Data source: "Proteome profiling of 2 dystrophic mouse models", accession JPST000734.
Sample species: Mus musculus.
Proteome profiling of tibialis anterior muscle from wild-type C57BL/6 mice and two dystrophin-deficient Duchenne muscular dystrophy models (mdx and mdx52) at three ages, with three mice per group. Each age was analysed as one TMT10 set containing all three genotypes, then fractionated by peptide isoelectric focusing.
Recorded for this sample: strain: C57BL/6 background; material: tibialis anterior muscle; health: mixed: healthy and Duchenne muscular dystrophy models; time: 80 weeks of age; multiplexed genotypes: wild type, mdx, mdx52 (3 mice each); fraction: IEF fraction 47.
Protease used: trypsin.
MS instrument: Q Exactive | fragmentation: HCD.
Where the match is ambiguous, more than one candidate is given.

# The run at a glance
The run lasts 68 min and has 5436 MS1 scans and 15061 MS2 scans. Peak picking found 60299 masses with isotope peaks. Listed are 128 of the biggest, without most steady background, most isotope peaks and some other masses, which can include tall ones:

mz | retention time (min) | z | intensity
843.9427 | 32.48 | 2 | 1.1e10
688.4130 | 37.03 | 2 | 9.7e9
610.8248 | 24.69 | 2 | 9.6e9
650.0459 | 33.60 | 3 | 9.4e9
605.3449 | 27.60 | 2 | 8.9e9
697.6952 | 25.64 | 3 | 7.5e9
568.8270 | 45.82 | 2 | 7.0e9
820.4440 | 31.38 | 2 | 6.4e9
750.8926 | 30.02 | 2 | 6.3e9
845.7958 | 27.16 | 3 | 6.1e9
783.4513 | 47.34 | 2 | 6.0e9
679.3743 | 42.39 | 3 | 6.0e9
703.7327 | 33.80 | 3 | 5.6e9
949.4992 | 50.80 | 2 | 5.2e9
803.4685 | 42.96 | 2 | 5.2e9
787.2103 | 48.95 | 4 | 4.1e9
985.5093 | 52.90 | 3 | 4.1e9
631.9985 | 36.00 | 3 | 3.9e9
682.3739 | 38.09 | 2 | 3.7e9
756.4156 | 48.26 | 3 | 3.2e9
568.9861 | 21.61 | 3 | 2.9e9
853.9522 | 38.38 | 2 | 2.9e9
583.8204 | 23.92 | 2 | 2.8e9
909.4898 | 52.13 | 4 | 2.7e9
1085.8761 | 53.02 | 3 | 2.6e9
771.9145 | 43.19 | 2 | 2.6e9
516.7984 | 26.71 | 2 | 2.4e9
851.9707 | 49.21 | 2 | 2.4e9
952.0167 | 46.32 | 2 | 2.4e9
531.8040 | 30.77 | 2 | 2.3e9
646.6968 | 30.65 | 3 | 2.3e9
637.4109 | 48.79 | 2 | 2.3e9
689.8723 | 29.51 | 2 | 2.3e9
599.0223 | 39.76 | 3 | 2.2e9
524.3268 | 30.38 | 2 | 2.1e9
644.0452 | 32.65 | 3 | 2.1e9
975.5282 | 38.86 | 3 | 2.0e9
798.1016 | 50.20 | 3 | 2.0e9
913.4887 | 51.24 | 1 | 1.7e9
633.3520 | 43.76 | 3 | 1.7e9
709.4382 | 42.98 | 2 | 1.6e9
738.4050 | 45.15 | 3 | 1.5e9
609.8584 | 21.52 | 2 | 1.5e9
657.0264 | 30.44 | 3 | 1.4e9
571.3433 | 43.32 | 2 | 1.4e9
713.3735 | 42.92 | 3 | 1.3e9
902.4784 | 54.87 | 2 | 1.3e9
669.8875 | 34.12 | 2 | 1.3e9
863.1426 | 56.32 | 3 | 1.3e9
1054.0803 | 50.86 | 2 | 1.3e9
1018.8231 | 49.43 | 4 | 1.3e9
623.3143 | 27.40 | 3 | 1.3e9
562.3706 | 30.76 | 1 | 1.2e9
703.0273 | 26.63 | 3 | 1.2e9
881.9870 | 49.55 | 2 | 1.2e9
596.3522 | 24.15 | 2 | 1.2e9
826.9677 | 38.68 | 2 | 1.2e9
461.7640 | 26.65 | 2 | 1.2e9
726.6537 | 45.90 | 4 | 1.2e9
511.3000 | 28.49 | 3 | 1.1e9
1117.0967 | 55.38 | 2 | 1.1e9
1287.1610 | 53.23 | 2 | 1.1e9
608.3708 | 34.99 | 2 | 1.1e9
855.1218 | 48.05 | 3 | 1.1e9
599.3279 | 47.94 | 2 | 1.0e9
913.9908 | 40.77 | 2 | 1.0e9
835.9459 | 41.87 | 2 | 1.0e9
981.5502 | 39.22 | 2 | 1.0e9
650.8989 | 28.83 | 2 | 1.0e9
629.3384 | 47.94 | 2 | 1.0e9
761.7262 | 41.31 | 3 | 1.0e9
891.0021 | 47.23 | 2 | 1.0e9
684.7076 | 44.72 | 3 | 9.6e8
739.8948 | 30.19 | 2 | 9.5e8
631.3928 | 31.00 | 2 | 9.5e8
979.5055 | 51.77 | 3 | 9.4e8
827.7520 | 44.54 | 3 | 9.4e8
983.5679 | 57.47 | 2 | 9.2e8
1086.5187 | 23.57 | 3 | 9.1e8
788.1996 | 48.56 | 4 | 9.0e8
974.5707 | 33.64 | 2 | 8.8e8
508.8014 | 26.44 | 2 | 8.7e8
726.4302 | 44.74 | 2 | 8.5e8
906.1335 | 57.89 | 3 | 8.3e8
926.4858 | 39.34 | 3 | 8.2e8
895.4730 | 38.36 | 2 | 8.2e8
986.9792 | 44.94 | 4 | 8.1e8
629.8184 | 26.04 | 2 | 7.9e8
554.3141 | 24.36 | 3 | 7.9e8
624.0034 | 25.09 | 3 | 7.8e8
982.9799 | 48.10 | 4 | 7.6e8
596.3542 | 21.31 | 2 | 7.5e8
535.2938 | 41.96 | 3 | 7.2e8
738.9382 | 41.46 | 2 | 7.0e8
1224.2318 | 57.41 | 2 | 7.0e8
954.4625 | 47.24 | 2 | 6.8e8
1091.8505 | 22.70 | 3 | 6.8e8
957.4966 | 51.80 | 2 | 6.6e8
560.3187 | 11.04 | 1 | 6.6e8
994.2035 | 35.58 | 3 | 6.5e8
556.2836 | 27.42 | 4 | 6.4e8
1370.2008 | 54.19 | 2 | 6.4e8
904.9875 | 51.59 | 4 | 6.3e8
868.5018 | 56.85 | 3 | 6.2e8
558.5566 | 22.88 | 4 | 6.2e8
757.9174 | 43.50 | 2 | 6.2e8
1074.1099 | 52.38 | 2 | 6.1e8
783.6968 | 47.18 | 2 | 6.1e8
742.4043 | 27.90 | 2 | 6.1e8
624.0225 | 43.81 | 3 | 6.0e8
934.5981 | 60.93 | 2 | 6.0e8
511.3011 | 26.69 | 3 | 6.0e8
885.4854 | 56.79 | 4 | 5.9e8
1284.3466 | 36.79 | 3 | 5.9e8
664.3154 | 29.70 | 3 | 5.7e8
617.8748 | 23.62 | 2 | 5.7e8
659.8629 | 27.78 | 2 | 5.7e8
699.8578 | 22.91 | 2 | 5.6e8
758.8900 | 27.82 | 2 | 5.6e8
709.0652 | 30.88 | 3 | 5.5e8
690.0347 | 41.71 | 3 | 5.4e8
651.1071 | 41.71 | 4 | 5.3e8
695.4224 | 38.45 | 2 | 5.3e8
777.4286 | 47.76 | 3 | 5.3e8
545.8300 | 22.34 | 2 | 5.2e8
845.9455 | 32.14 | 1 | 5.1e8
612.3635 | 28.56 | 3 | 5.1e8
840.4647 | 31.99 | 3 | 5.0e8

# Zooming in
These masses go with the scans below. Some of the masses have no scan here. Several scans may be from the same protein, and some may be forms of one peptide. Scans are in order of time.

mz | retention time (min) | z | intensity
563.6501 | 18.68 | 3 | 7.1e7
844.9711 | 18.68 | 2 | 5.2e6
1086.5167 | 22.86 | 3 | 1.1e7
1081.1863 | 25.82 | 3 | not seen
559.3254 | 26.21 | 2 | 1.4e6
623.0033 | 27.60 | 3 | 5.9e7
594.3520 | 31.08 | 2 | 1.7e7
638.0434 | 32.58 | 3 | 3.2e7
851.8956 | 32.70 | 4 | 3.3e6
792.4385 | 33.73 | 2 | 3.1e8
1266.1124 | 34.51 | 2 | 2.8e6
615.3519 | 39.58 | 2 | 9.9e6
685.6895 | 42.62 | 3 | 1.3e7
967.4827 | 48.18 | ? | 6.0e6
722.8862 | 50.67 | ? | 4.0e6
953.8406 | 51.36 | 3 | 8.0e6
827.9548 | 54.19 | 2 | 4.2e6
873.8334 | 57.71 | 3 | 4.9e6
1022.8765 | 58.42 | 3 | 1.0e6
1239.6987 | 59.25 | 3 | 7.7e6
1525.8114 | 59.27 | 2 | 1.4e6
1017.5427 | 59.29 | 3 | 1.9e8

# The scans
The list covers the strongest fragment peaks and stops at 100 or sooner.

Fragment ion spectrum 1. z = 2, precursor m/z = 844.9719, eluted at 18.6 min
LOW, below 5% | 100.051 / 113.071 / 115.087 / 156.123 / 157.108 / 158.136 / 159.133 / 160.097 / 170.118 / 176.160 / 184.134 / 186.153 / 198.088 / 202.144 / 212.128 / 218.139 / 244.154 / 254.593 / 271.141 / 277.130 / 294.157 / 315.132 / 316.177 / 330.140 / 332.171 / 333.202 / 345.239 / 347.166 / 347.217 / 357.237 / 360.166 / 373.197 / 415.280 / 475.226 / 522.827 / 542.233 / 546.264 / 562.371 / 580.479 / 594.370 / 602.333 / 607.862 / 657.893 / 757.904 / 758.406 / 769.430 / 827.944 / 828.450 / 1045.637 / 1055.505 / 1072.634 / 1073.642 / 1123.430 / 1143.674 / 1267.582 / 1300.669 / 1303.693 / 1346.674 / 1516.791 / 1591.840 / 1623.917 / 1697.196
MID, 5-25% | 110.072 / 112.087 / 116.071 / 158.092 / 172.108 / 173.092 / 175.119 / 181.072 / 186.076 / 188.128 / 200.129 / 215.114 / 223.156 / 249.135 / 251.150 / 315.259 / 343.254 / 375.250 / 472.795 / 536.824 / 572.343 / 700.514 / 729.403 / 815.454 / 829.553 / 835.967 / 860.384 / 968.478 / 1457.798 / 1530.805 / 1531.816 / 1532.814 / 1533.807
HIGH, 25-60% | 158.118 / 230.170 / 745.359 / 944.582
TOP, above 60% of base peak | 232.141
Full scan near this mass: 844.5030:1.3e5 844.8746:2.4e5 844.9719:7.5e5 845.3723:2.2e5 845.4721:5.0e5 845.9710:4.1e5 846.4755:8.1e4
Peak annotations: 175.12 y1, 232.14 y2, 347.17 y3, 475.23 y4, 546.26 y5, 745.36 y8, 860.38 y9, 1346.67 y11, 343.25 b1, 700.51 b2, 829.55 b3, 944.58 b4, 1072.63 b6, 536.82 b6²⁺, 1143.67 b7, 572.34 b7²⁺, 607.86 b8²⁺, 1457.80 b10, 729.40 b10²⁺, 757.90 b11²⁺, 157.11 y1-H2O, 158.09 y1-NH3, 215.11 y2-NH3, 330.14 y3-NH3, 315.26 a1, 835.97 prec-H2O²⁺, 271.14 AAQ internal, 315.13 AQD internal, 602.33 K[+229.1629]ED internal, 112.09 imm. R-NH3, 230.17 intact tag, 758.41 b11²⁺+i, 1073.64 b6+i
Peptide call: [+229.1629]-IK[+229.1629]EDGAAAQDGR (confidence 0.99)
From: Cytochrome c oxidase assembly protein COX16 homolog, mitochondrial (S2bpcox16, E9PVN6)

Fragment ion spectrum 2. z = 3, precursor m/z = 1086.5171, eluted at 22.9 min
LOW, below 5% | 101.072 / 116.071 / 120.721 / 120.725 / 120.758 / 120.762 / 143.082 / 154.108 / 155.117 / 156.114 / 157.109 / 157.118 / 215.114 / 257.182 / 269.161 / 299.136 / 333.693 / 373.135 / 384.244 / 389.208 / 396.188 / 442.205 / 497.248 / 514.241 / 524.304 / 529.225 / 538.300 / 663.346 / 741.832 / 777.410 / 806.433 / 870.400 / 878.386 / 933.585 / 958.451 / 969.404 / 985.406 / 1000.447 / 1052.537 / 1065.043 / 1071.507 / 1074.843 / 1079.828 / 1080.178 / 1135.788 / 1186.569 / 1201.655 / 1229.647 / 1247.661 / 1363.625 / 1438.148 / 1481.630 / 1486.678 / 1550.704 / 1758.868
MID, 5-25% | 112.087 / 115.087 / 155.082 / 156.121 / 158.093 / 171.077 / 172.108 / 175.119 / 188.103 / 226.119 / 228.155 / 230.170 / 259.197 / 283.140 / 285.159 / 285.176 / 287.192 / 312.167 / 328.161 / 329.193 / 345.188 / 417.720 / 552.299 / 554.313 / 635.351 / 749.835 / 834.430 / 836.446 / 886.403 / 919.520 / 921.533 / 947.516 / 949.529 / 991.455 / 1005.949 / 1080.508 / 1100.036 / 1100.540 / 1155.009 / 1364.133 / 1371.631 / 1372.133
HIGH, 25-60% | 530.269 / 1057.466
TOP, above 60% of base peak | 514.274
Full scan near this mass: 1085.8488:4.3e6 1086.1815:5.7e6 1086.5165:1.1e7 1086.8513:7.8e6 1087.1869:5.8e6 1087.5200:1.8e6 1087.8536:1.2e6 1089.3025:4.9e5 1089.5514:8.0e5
Peak annotations: 175.12 y1, 329.19 y3, 514.27 y5, 886.40 y9, 1000.45 y10, 1057.47 y11, 749.84 y15²⁺, 878.39 y18²⁺, 1005.95 y21²⁺, 1155.01 y24²⁺, 287.19 b1, 384.24 b2, 554.31 b4, 836.45 b7, 949.53 b8, 1247.66 b11, 1186.57 b23²⁺, 157.11 y1-H2O, 158.09 y1-NH3, 215.11 y2-NH3, 312.17 y3-NH3, 497.25 y5-NH3, 1481.63 y15-NH3, 1372.13 y29-H2O²⁺, 1229.65 b11-H2O, 1363.63 b27-H2O²⁺, 1364.13 b27-NH3²⁺, 259.20 a1, 921.53 a8, 1080.51 prec-H2O³⁺, 143.08 P[+15.9949]G-CO internal, 155.08 GP internal, 171.08 P[+15.9949]G internal, 226.12 PQ internal, 283.14 GPQ internal, 299.14 P[+15.9949]GQ internal, 373.14 P[+15.9949]GSD internal, 396.19 P[+15.9949]GPQ internal, 442.21 P[+15.9949]GRD internal, 101.07 imm. Q, 112.09 imm. R-NH3, 230.17 intact tag
Peptide call: [+229.1629]-GPP[+15.9949]GPQGLP[+15.9949]GQPGTAGEP[+15.9949]GRDGNP[+15.9949]GSDGQPGR (confidence 0.35)
From: Collagen alpha-1(III) chain (Col3a1, P08121), if the peptide is right

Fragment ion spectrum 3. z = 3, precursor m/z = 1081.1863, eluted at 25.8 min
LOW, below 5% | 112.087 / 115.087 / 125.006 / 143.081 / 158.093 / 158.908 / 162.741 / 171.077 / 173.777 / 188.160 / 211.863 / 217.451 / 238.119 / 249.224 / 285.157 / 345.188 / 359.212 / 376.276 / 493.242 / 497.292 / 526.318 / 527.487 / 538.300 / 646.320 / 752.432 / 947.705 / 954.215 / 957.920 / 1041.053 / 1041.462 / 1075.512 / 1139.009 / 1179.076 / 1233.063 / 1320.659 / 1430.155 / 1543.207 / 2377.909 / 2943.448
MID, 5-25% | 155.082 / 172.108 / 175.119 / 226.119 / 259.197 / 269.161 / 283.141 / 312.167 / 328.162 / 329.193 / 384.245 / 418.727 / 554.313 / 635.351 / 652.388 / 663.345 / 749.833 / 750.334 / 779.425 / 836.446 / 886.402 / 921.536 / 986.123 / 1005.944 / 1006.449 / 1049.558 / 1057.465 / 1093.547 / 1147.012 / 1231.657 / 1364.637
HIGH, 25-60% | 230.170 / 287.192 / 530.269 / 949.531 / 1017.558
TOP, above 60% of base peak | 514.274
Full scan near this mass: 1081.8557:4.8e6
Peak annotations: 175.12 y1, 329.19 y3, 514.27 y5, 886.40 y9, 1057.47 y11, 749.83 y15²⁺, 1005.94 y21²⁺, 1147.01 y24²⁺, 287.19 b1, 384.25 b2, 497.29 b3, 554.31 b4, 779.43 b6, 836.45 b7, 949.53 b8, 1231.66 b11, 1364.64 b27²⁺, 158.09 y1-NH3, 312.17 y3-NH3, 259.20 a1, 526.32 a4, 921.54 a8, 1075.51 prec-NH3³⁺, 143.08 P[+15.9949]G-CO internal, 155.08 GP internal, 171.08 P[+15.9949]G internal, 226.12 PQ internal, 283.14 GPQ internal, 493.24 PP[+15.9949]GPQ internal, 112.09 imm. R-NH3, 230.17 intact tag, 750.33 y15²⁺+i, 1006.45 y21²⁺+i
Peptide call: [+229.1629]-GPP[+15.9949]GPQGLPGQPGTAGEP[+15.9949]GRDGNP[+15.9949]GSDGQPGR (confidence 0.35)
From: Collagen alpha-1(III) chain (Col3a1, P08121), if the peptide is right

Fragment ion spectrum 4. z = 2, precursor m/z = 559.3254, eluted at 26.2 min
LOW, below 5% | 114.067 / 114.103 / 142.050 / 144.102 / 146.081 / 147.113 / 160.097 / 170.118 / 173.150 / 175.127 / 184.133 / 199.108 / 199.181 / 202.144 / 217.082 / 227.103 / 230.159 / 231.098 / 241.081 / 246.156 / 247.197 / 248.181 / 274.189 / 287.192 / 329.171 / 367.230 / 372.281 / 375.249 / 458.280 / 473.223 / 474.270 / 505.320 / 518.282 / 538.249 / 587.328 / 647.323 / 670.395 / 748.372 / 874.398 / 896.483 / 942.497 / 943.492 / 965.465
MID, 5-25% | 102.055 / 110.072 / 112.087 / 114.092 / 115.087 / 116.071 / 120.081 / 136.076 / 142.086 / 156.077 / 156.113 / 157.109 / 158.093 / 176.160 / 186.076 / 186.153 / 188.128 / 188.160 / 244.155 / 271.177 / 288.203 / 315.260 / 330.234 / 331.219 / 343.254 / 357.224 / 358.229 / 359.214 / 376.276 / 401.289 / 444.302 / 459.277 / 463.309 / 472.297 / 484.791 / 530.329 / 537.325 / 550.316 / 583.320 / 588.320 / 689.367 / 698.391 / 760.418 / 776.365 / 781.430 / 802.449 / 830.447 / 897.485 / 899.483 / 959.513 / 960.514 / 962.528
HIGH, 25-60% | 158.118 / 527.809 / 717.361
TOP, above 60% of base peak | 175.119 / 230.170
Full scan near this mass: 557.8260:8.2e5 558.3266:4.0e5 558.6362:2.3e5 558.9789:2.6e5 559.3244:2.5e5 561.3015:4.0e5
Peak annotations: 175.12 y1, 288.20 y2, 401.29 y3, 530.33 y4, 760.42 y6, 358.23 b1, 459.28 b2, 588.32 b3, 717.36 b4, 830.45 b5, 157.11 y1-H2O, 158.09 y1-NH3, 271.18 y2-NH3, 330.23 a1, 689.37 a4, 802.45 a5, 550.32 prec-H2O²⁺, 473.22 TEEL internal, 102.06 imm. E, 112.09 imm. R-NH3, 230.17 intact tag
Peptide call: [+229.1629]-QTEELIR (confidence 0.95)
From: Rho guanine nucleotide exchange factor 15 (Arhgef15, Q5FWH6)

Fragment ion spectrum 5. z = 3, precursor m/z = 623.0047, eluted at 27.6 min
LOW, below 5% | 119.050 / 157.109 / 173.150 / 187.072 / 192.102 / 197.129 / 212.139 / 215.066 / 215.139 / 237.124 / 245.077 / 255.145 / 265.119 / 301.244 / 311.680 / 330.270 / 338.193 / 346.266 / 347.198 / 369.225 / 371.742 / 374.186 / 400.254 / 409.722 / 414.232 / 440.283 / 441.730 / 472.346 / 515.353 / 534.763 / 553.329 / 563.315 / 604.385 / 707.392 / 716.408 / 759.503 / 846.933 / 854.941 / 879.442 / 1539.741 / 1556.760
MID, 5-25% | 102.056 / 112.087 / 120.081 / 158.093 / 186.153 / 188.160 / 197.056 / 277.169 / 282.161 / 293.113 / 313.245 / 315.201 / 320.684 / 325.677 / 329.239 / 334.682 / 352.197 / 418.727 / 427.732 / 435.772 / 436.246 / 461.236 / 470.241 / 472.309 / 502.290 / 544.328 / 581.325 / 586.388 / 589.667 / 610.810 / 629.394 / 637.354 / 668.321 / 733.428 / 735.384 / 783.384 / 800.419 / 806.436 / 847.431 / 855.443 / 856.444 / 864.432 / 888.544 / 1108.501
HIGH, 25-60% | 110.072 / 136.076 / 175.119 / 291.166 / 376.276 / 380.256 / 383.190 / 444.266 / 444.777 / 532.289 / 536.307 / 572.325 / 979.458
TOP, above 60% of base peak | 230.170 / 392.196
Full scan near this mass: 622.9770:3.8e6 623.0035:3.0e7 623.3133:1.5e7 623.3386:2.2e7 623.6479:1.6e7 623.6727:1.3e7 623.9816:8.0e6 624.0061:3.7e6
Peak annotations: 175.12 y1, 759.50 y4, 380.26 y4²⁺, 888.54 y5, 444.78 y5²⁺, 502.29 y6²⁺, 572.33 b2, 735.38 b3, 864.43 b4, 979.46 b5, 1108.50 b6, 668.32 b8²⁺, 157.11 y1-H2O, 158.09 y1-NH3, 515.35 y2-NH3, 629.39 y3-NH3, 315.20 y3-NH3²⁺, 371.74 y4-NH3²⁺, 435.77 y5-H2O²⁺, 544.33 a2, 707.39 a3, 102.06 imm. E, 112.09 imm. R-NH3, 136.08 imm. Y, 230.17 intact tag
Peptide call: [+229.1629]-NK[+100.0160]YEDEINK[+229.1629]R (confidence 0.90)
From: Keratin, type II cytoskeletal 1 (KRT1, P04264, Homo sapiens) (or a close relative), a common contaminant

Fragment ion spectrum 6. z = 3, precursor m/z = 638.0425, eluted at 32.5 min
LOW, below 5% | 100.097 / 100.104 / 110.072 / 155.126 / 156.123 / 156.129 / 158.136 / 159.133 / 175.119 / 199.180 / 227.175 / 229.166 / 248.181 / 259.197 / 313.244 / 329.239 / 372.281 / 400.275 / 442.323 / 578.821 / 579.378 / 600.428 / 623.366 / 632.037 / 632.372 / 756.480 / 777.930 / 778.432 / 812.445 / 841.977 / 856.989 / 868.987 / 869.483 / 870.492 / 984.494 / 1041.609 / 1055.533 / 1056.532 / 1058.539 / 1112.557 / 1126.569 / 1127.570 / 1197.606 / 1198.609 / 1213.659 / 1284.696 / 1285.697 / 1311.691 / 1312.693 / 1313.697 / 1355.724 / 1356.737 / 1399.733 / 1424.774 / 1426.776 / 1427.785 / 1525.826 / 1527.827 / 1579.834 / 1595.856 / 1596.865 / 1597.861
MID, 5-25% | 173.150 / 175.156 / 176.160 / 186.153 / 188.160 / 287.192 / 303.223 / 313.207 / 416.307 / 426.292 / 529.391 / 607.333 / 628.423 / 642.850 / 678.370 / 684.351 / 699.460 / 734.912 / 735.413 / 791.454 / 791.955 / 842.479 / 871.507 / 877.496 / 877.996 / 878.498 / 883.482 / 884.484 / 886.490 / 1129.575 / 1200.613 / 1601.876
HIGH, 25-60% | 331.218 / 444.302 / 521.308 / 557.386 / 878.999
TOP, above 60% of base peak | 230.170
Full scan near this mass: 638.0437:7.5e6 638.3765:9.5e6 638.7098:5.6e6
Peak annotations: 175.12 y1, 444.30 y3, 628.42 y5, 699.46 y6, 331.22 b1, 1213.66 b8, 607.33 b8²⁺, 1284.70 b9, 642.85 b9²⁺, 734.91 b11²⁺, 791.45 b12²⁺, 313.21 y2-H2O, 426.29 y3-H2O, 303.22 a1, 632.04 prec-H2O³⁺, 632.37 prec-NH3³⁺, 230.17 intact tag, 735.41 b11²⁺+i, 791.96 b12²⁺+i, 1285.70 b9+i
Peptide call: [+229.1629]-TELQRMQPALALRR (confidence 0.70)
From: LIM domain kinase 1 (Limk1, E9PVB6), if the peptide is right

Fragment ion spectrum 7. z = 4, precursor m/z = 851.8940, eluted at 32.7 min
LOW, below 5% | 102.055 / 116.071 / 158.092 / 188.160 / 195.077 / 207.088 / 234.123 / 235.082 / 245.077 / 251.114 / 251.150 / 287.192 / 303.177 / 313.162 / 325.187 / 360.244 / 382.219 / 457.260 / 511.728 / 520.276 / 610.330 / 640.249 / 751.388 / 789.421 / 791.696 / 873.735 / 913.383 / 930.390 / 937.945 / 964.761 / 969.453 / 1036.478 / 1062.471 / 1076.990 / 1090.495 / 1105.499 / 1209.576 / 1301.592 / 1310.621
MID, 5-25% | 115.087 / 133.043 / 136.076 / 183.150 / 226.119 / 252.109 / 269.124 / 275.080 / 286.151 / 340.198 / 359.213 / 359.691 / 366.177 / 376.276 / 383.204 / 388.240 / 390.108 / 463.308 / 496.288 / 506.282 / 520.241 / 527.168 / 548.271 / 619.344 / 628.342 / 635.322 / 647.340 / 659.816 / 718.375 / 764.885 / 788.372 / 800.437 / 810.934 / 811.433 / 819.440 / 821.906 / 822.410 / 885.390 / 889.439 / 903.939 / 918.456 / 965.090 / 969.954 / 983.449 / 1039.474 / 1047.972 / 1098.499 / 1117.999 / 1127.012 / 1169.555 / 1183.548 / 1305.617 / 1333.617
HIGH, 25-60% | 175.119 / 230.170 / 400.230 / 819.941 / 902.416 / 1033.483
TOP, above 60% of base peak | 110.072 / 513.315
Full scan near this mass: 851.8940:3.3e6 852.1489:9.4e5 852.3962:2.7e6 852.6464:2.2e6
Peak annotations: 175.12 y1, 303.18 y2, 400.23 y3, 513.32 y4, 628.34 y5, 788.37 y6, 902.42 y7, 1039.47 y8, 520.24 y8²⁺, 1209.58 y10, 1310.62 y11, 287.19 b1, 388.24 b2, 548.27 b3, 647.34 b4, 718.38 b5, 918.46 b7, 1033.48 b8, 659.82 b10²⁺, 764.89 b12²⁺, 821.91 b13²⁺, 983.45 b15²⁺, 1047.97 b16²⁺, 1098.50 b17²⁺, 1127.01 b18²⁺, 1183.55 b19²⁺, 964.76 b23³⁺, 158.09 y1-NH3, 286.15 y2-NH3, 382.22 y3-H2O, 383.20 y3-NH3, 496.29 y4-NH3, 610.33 y5-H2O, 885.39 y7-NH3, 511.73 y8-NH3²⁺, 930.39 y15-NH3²⁺, 1301.59 b10-NH3, 1118.00 b18-H2O²⁺, 360.24 a2, 520.28 a3, 619.34 a4, 226.12 PQ internal, 245.08 ED internal, 251.15 LH internal, 252.11 HN internal, 275.08 NC[+57.0215] internal, 325.19 PIN internal, 390.11 NC[+57.0215]D internal, 527.17 HNC[+57.0215]D internal, 102.06 imm. E, 110.07 imm. H, 133.04 imm. C(cam), 136.08 imm. Y, 230.17 intact tag, 822.41 b13²⁺+i
Peptide call: [+229.1629]-GTC[+57.0215]VAAEDQ[+0.9840]RPINYC[+57.0215]ETGLHNC[+57.0215]DIPQR (confidence 0.98)
From: Nidogen-1 (Nid1, P10493)

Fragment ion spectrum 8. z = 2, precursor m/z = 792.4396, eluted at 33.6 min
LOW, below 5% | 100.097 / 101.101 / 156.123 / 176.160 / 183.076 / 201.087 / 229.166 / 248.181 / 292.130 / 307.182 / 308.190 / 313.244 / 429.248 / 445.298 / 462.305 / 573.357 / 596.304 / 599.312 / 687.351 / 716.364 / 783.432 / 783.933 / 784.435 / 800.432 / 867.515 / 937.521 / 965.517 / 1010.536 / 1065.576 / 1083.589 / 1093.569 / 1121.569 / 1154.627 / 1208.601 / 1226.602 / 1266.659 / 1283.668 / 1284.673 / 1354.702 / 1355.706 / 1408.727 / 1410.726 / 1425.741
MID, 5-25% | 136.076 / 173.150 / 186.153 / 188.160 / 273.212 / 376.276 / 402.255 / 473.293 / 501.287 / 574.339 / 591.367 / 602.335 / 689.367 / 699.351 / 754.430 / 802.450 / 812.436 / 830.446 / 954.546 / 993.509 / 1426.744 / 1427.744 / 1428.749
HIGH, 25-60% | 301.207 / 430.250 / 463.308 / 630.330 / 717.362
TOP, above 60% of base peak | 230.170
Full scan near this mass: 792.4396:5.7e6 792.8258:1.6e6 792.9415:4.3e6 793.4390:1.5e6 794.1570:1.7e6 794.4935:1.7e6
Peak annotations: 376.28 y1, 463.31 y2, 591.37 y3, 754.43 y4, 867.52 y5, 954.55 y6, 1083.59 y7, 1154.63 y8, 1283.67 y9, 301.21 b1, 430.25 b2, 501.29 b3, 630.33 b4, 717.36 b5, 830.45 b6, 993.51 b7, 1121.57 b8, 1208.60 b9, 445.30 y2-H2O, 573.36 y3-H2O, 574.34 y3-NH3, 937.52 y6-NH3, 1065.58 y7-H2O, 699.35 b5-H2O, 812.44 b6-H2O, 273.21 a1, 402.26 a2, 473.29 a3, 602.34 a4, 689.37 a5, 802.45 a6, 965.52 a7, 1093.57 a8, 783.43 prec-H2O²⁺, 183.08 EA-H2O internal, 201.09 EA internal, 292.13 YQ internal, 136.08 imm. Y, 230.17 intact tag, 783.93 prec-H2O²⁺+i, 784.44 prec-H2O²⁺+2i, 1284.67 y9+i
Peptide call: [+229.1629]-AEAESLYQSK[+229.1629] (confidence 0.99)
From: Keratin, type II cytoskeletal 1 (KRT1, P04264, Homo sapiens) (or a close relative), a common contaminant

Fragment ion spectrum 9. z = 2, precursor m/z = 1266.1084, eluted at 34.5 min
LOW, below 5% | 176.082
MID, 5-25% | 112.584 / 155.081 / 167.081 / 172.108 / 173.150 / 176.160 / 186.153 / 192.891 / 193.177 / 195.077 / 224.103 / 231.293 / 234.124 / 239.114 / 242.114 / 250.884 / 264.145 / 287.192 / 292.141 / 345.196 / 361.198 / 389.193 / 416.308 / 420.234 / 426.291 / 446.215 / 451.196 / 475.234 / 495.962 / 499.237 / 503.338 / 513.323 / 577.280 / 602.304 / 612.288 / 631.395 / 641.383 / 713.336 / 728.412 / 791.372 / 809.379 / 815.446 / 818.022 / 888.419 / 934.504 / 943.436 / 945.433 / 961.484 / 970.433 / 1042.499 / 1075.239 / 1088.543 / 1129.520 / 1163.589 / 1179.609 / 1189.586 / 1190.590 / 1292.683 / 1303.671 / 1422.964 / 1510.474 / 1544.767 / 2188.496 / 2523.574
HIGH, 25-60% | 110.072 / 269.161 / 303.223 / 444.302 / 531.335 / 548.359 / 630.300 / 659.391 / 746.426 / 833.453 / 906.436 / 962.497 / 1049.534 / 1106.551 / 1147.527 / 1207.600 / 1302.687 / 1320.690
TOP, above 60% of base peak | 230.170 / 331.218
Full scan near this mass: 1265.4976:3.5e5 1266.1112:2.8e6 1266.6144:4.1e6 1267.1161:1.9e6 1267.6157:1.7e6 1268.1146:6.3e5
Peak annotations: 970.43 y9, 713.34 y14²⁺, 331.22 b1, 444.30 b2, 531.34 b3, 659.39 b4, 746.43 b5, 833.45 b6, 962.50 b7, 1049.53 b8, 1106.55 b9, 1207.60 b10, 1320.69 b11, 426.29 b2-H2O, 513.32 b3-H2O, 641.38 b4-H2O, 728.41 b5-H2O, 815.45 b6-H2O, 1088.54 b9-H2O, 1189.59 b10-H2O, 1302.69 b11-H2O, 1303.67 b11-NH3, 1544.77 b14-NH3, 303.22 a1, 416.31 a2, 503.34 a3, 631.40 a4, 934.50 a7, 1179.61 a10, 1292.68 a11, 155.08 GP internal, 224.10 PSG-H2O internal, 239.11 HT internal, 242.11 PSG internal, 110.07 imm. H, 230.17 intact tag, 1190.59 b10-H2O+i
Peptide call: [+229.1629]-TLSQSSESGTLPSGPP[+15.9949]GHTMEVS (confidence 0.50); alternatively [+229.1629]-TLSQSSESGTLPSGPPGHTM[+15.9949]EVS (confidence 0.45)
Too few site-determining ions to place the modification firmly.
From: Protein NDRG2 (Ndrg2, Q9QYG0)

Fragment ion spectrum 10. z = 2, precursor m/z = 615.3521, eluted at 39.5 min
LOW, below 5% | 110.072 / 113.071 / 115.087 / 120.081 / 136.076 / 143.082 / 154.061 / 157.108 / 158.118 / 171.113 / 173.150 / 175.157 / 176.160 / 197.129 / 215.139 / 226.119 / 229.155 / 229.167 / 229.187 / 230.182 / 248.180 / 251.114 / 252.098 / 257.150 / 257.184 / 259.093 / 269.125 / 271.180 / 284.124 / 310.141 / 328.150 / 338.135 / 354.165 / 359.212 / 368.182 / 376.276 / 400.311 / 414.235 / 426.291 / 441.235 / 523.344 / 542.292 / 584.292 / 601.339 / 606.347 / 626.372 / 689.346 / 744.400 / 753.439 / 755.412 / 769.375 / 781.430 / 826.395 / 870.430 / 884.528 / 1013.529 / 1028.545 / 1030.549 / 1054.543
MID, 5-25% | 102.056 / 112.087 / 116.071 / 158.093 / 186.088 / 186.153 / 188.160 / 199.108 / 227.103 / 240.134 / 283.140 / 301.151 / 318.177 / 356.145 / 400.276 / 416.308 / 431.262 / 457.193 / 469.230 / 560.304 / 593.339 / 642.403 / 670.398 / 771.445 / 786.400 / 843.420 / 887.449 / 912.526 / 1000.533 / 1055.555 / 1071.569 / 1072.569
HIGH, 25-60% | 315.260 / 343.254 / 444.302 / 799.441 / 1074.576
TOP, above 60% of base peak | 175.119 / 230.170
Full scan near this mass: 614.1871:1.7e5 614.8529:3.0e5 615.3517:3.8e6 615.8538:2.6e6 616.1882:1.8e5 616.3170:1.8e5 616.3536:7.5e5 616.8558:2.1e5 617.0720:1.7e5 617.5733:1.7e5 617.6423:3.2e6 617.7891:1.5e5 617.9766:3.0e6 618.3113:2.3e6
Peak annotations: 175.12 y1, 318.18 y2, 431.26 y3, 560.30 y4, 689.35 y5, 786.40 y6, 887.45 y7, 343.25 b1, 444.30 b2, 670.40 b4, 799.44 b5, 912.53 b6, 157.11 y1-H2O, 158.09 y1-NH3, 301.15 y2-NH3, 414.24 y3-NH3, 542.29 y4-H2O, 769.38 y6-NH3, 426.29 b2-H2O, 523.34 b3-H2O, 781.43 b5-H2O, 315.26 a1, 416.31 a2, 642.40 a4, 771.45 a5, 884.53 a6, 606.35 prec-H2O²⁺, 171.11 TP-CO internal, 199.11 TP internal, 227.10 PE internal, 229.16 IE[+14.0157]-CO internal, 257.15 IE[+14.0157] internal, 259.09 EE internal, 310.14 TPE-H2O internal, 328.15 TPE internal, 338.14 PEE-H2O internal, 356.15 PEE internal, 457.19 TPEE internal, 469.23 PEEI internal, 102.06 imm. E, 112.09 imm. R-NH3, 230.17 intact tag
Peptide call: [+229.1629]-LTPEEIE[+14.0157]R (confidence 0.90)
From: Endoplasmic reticulum chaperone BiP (Hspa5, P20029)

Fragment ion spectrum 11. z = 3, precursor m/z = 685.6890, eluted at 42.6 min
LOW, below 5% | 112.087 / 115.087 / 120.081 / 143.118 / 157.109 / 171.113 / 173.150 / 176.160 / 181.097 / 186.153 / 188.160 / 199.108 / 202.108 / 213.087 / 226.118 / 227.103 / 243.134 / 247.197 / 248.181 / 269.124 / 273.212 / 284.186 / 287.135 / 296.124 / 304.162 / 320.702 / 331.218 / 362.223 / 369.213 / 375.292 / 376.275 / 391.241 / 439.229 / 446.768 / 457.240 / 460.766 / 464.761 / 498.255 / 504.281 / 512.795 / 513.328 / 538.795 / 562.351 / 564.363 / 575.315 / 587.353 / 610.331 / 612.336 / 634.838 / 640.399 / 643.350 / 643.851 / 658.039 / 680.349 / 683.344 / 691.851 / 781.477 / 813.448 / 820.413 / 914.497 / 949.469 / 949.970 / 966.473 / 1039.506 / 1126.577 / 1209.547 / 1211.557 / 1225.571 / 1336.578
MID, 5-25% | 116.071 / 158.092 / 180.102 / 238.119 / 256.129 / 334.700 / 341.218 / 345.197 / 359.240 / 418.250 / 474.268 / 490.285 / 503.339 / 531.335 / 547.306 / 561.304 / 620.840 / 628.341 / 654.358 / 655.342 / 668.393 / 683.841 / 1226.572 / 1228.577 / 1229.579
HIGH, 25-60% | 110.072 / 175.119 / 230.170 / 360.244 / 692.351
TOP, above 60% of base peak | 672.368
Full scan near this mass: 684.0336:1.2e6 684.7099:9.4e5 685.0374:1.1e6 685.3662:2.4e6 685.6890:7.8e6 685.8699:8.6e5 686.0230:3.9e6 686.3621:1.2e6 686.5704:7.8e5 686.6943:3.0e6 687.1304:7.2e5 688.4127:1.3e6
Peak annotations: 175.12 y1, 304.16 y2, 474.27 y4, 575.32 y5, 672.37 y6, 345.20 b1, 460.77 b3²⁺, 504.28 b4²⁺, 561.30 b5²⁺, 634.84 b6²⁺, 692.35 b7²⁺, 157.11 y1-H2O, 158.09 y1-NH3, 287.14 y2-NH3, 457.24 y4-NH3, 654.36 y6-H2O, 655.34 y6-NH3, 1336.58 y11-NH3, 683.34 b7-H2O²⁺, 683.84 b7-NH3²⁺, 143.12 GL-CO internal, 171.11 GL internal, 181.10 PT-H2O internal, 199.11 PT internal, 213.09 DP internal, 238.12 PTG-H2O internal, 243.13 LE internal, 256.13 PTG internal, 369.21 PTGL internal, 498.26 PTGLE internal, 112.09 imm. R-NH3, 120.08 imm. F, 230.17 intact tag
Peptide call: [+229.1629]-DK[+229.1629]W[+31.9898]SNFDPTGLER (confidence 0.90)
From: ATPase family AAA domain-containing protein 3A (Atad3a, Q925I1)

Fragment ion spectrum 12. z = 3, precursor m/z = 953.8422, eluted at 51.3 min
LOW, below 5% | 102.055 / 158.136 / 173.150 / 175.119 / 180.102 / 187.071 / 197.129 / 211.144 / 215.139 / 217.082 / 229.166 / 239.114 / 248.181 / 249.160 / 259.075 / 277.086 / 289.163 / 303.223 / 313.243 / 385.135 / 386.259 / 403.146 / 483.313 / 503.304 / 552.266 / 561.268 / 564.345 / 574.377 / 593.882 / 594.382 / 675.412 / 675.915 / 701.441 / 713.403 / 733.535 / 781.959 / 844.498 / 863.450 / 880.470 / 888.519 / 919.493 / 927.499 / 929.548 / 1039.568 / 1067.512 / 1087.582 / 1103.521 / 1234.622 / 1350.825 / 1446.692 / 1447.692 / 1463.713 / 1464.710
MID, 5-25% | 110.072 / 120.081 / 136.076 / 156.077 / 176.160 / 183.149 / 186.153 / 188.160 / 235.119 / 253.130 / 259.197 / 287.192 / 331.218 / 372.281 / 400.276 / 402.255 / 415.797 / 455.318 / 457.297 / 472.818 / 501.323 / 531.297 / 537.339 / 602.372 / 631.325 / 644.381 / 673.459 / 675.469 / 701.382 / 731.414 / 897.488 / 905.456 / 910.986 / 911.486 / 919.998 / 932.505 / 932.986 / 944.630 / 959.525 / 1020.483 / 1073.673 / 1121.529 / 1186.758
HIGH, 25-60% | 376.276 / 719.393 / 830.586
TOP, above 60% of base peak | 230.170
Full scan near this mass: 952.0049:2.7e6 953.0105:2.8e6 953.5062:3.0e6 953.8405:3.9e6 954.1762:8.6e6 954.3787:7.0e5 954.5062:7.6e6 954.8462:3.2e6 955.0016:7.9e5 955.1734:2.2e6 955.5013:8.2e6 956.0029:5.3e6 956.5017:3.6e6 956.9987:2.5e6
Peak annotations: 376.28 y1, 733.54 y2, 830.59 y3, 415.80 y3²⁺, 944.63 y4, 472.82 y4²⁺, 1073.67 y5, 537.34 y5²⁺, 1186.76 y6, 593.88 y6²⁺, 675.41 y7²⁺, 287.19 b1, 400.28 b2, 501.32 b3, 719.39 b4, 905.46 b6, 1020.48 b7, 1121.53 b8, 1234.62 b9, 731.41 y8-NH3²⁺, 483.31 b3-H2O, 701.38 b4-H2O, 1103.52 b8-H2O, 1446.69 b11-CH4SO, 259.20 a1, 372.28 a2, 932.51 prec-CH4SO³⁺, 403.15 GEDT internal, 102.06 imm. E, 136.08 imm. Y, 230.17 intact tag, 594.38 y6²⁺+i, 675.92 y7²⁺+i, 1447.69 b11-CH4SO+i
Peptide call: [+229.1629]-GITW[+31.9898]GEDTLM[+15.9949]EYLENPK[+229.1629]K[+229.1629] (confidence 0.90)
From: Cytochrome c, somatic (Cycs, P62897)

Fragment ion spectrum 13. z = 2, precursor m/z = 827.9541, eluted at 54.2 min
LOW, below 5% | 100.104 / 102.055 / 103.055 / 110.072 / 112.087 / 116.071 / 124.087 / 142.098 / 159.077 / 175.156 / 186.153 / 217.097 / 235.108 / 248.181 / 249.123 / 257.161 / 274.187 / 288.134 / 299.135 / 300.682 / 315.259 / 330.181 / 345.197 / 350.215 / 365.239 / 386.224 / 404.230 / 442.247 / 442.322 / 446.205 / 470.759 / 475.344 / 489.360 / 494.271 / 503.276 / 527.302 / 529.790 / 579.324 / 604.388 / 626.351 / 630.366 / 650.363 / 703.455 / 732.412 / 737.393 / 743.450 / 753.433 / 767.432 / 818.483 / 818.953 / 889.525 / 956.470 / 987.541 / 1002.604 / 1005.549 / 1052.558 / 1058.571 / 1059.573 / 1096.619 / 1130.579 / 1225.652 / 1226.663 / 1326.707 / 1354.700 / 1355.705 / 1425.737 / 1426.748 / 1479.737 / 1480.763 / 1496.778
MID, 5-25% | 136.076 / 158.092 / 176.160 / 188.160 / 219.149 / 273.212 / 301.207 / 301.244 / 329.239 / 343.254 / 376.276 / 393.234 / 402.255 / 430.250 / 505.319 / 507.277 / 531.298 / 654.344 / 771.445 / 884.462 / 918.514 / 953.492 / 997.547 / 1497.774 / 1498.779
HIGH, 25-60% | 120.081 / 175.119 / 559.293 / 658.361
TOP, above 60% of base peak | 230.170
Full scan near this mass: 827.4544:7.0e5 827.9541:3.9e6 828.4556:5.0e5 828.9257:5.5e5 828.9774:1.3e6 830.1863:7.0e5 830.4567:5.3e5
Peak annotations: 175.12 y1, 274.19 y2, 579.32 y5, 650.36 y6, 737.39 y7, 884.46 y8, 997.55 y9, 1096.62 y10, 1225.65 y11, 1354.70 y12, 301.21 b1, 430.25 b2, 559.29 b3, 658.36 b4, 771.45 b5, 918.51 b6, 1005.55 b7, 158.09 y1-NH3, 257.16 y2-NH3, 404.23 y3-NH3, 753.43 b5-H2O, 987.54 b7-H2O, 1058.57 b8-H2O, 273.21 a1, 402.26 a2, 531.30 a3, 630.37 a4, 743.45 a5, 818.95 prec-H2O²⁺, 159.08 SA internal, 217.10 FS-H2O internal, 235.11 FS internal, 249.12 TF internal, 102.06 imm. E, 112.09 imm. R-NH3, 120.08 imm. F, 230.17 intact tag, 1059.57 b8-H2O+i, 1226.66 y11+i, 1355.71 y12+i
Peptide call: [+229.1629]-AEEVLFSAGTFVR (confidence 0.99)
From: Retinoic acid receptor responder protein 2 (Rarres2, Q9DD06)
Likely interfering peptide: [+229.1629]-YNFIADVVEK[+229.1629] (2+, m/z 828.48): 376.28 y1, 505.32 y2, 507.28 b2, 604.39 y3, 654.34 b3, 703.46 y4, 767.43 b4, 818.48 y5, 889.53 y6, 953.49 b6, 1002.60 y7, 1052.56 b7

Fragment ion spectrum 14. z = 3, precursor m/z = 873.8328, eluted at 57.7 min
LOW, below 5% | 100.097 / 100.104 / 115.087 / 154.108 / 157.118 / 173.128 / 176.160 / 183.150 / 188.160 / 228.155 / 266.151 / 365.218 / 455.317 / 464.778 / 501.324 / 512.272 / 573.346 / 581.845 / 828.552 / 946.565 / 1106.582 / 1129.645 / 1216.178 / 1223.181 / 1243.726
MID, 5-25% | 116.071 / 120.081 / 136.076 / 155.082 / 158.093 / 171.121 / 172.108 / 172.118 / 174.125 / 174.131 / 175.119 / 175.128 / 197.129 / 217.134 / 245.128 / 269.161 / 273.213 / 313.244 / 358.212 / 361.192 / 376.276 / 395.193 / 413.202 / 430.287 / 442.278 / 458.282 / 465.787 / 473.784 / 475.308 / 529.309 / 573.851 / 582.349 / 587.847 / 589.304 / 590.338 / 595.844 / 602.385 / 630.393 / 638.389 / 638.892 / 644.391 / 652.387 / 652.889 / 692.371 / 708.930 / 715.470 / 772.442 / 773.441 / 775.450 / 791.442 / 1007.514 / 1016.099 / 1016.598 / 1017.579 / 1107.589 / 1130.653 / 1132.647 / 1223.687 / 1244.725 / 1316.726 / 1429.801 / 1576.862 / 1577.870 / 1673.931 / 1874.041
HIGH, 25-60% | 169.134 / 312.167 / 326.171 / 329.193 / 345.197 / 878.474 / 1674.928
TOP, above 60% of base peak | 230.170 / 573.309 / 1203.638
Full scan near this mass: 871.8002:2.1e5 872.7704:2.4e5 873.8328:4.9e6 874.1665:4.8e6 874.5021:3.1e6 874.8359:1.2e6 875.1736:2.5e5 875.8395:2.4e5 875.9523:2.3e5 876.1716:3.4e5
Peak annotations: none
Peptide call: no peptide assigned

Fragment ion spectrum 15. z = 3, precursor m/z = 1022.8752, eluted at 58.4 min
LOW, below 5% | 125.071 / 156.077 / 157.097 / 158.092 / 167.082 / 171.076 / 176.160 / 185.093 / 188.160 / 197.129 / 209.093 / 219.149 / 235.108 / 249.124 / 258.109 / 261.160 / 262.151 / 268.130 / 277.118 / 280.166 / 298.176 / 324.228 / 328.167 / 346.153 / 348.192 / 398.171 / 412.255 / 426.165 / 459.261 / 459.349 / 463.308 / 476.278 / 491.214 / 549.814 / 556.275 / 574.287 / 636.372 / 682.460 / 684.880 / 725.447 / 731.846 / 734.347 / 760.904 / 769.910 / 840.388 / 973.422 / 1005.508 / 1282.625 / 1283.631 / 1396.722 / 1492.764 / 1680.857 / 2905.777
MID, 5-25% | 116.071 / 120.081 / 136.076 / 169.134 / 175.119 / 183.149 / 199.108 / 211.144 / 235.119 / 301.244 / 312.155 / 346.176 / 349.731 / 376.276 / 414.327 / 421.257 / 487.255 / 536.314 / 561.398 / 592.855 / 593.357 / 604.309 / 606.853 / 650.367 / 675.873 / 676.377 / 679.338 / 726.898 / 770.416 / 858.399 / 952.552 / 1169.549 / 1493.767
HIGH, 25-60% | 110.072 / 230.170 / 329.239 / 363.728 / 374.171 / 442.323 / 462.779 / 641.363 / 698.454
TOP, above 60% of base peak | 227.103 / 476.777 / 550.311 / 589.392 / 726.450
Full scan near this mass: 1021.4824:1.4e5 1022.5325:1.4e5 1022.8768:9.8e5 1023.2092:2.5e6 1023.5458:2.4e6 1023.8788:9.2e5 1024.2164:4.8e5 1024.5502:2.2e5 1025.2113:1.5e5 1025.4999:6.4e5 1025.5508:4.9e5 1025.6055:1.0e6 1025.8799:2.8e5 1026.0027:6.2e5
Peak annotations: none
Peptide call: unassigned

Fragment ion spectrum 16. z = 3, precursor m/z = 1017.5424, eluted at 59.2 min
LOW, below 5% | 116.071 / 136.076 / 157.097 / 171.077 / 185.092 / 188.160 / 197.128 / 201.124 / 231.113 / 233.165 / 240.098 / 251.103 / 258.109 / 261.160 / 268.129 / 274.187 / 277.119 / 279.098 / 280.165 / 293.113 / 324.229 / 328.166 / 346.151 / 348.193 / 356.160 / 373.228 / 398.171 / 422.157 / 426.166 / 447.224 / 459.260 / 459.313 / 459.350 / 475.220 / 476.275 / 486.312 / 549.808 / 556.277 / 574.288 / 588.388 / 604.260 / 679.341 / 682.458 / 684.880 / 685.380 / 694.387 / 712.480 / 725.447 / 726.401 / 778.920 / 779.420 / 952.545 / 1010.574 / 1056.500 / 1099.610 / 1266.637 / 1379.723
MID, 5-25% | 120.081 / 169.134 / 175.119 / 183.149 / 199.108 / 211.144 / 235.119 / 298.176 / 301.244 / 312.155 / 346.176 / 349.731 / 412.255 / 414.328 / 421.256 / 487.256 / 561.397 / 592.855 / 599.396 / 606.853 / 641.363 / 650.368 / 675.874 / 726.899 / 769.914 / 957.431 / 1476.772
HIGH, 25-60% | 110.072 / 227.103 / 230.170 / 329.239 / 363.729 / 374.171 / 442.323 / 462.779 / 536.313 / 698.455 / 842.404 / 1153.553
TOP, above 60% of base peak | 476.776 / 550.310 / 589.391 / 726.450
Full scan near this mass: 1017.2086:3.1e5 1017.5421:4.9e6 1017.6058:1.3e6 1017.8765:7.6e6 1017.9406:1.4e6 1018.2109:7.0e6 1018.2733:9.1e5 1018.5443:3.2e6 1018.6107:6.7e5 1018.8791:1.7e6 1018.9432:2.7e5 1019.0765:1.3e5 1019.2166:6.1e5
Peak annotations: 175.12 y1, 274.19 y2, 421.26 y3, 679.34 y5, 842.40 y6, 957.43 y7, 1056.50 y8, 1153.55 y9, 1266.64 y10, 1379.72 y11, 1476.77 y12, 329.24 b1, 442.32 b2, 589.39 b3, 726.45 b4, 363.73 b4²⁺, 412.26 b5²⁺, 952.55 b6, 476.78 b6²⁺, 1099.61 b7, 550.31 b7²⁺, 606.85 b8²⁺, 650.37 b9²⁺, 641.36 b9-H2O²⁺, 684.88 b10-H2O²⁺, 778.92 b12-H2O²⁺, 301.24 a1, 414.33 a2, 561.40 a3, 698.46 a4, 157.10 SP-CO internal, 169.13 PV-CO internal, 183.15 PL-CO internal, 185.09 SP internal, 197.13 PV internal, 199.11 PE-CO internal, 201.12 LS internal, 211.14 PL internal, 227.10 PE internal, 233.17 IF-CO internal, 235.12 HP internal, 251.10 DY-CO internal, 261.16 IF internal, 277.12 EF internal, 279.10 DY internal, 280.17 SPL-H2O internal, 293.11 YE internal, 298.18 SPL internal, 312.16 PVD internal, 324.23 PLL internal, 348.19 FLS internal, 356.16 PEF-H2O internal, 374.17 PEF internal, 422.16 YEE internal, 475.22 PVDY internal, 487.26 PEFL internal, 574.29 PEFLS internal, 604.26 PVDYE internal, 110.07 imm. H, 120.08 imm. F, 136.08 imm. Y, 230.17 intact tag, 685.38 b10-H2O²⁺+i, 779.42 b12-H2O²⁺+i
Peptide call: [+229.1629]-VIFHPEFLSSTSPLLPVDYEEFVR (confidence 0.99)
From: Glycogen [starch] synthase, muscle (Gys1, Q9Z1E4)

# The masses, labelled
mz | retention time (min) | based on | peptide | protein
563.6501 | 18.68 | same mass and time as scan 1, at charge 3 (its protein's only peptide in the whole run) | [+229.1629]-IK[+229.1629]EDGAAAQDGR | S2bpcox16 (rests on one peptide)
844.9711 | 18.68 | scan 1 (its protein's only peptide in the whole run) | [+229.1629]-IK[+229.1629]EDGAAAQDGR | S2bpcox16 (rests on one peptide)
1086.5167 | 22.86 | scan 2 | [+229.1629]-GPP[+15.9949]GPQGLP[+15.9949]GQPGTAGEP[+15.9949]GRDGNP[+15.9949]GSDGQPGR (only a guess) | Col3a1, if the peptide is right
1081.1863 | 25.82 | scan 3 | [+229.1629]-GPP[+15.9949]GPQGLPGQPGTAGEP[+15.9949]GRDGNP[+15.9949]GSDGQPGR (only a guess) | Col3a1, if the peptide is right
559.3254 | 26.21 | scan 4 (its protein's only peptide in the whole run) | [+229.1629]-QTEELIR | Arhgef15 (rests on one peptide)
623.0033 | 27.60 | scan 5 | [+229.1629]-NK[+100.0160]YEDEINK[+229.1629]R | KRT1 of Homo sapiens (or a close relative), a contaminant
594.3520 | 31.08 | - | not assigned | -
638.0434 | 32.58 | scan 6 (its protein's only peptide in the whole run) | [+229.1629]-TELQRMQPALALRR (uncertain) | Limk1, if the peptide is right (rests on one peptide)
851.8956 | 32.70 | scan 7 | [+229.1629]-GTC[+57.0215]VAAEDQ[+0.9840]RPINYC[+57.0215]ETGLHNC[+57.0215]DIPQR | Nid1
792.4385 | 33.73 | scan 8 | [+229.1629]-AEAESLYQSK[+229.1629] | KRT1 of Homo sapiens (or a close relative), a contaminant
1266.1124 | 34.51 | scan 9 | [+229.1629]-TLSQSSESGTLPSGPP[+15.9949]GHTMEVS (site uncertain) | Ndrg2
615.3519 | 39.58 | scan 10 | [+229.1629]-LTPEEIE[+14.0157]R | Hspa5
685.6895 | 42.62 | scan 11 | [+229.1629]-DK[+229.1629]W[+31.9898]SNFDPTGLER | Atad3a
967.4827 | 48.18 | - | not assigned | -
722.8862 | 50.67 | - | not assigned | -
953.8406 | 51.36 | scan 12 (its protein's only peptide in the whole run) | [+229.1629]-GITW[+31.9898]GEDTLM[+15.9949]EYLENPK[+229.1629]K[+229.1629] | Cycs (rests on one peptide)
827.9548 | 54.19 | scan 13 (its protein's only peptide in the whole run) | [+229.1629]-AEEVLFSAGTFVR | Rarres2 (rests on one peptide)
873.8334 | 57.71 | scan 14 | not assigned | -
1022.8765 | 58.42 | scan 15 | not assigned | -
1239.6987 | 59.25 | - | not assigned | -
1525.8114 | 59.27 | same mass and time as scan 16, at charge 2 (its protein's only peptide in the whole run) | [+229.1629]-VIFHPEFLSSTSPLLPVDYEEFVR | Gys1 (rests on one peptide)
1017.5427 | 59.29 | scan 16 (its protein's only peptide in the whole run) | [+229.1629]-VIFHPEFLSSTSPLLPVDYEEFVR | Gys1 (rests on one peptide)

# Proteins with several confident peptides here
- Scans 5 and 8: 2 peptides of Keratin, type II cytoskeletal 1 (KRT1, P04264, Homo sapiens), a common contaminant. These scans cover residues 268-277 and 367-376 of its 644 residues. 1 of the peptides could also come from a close relative.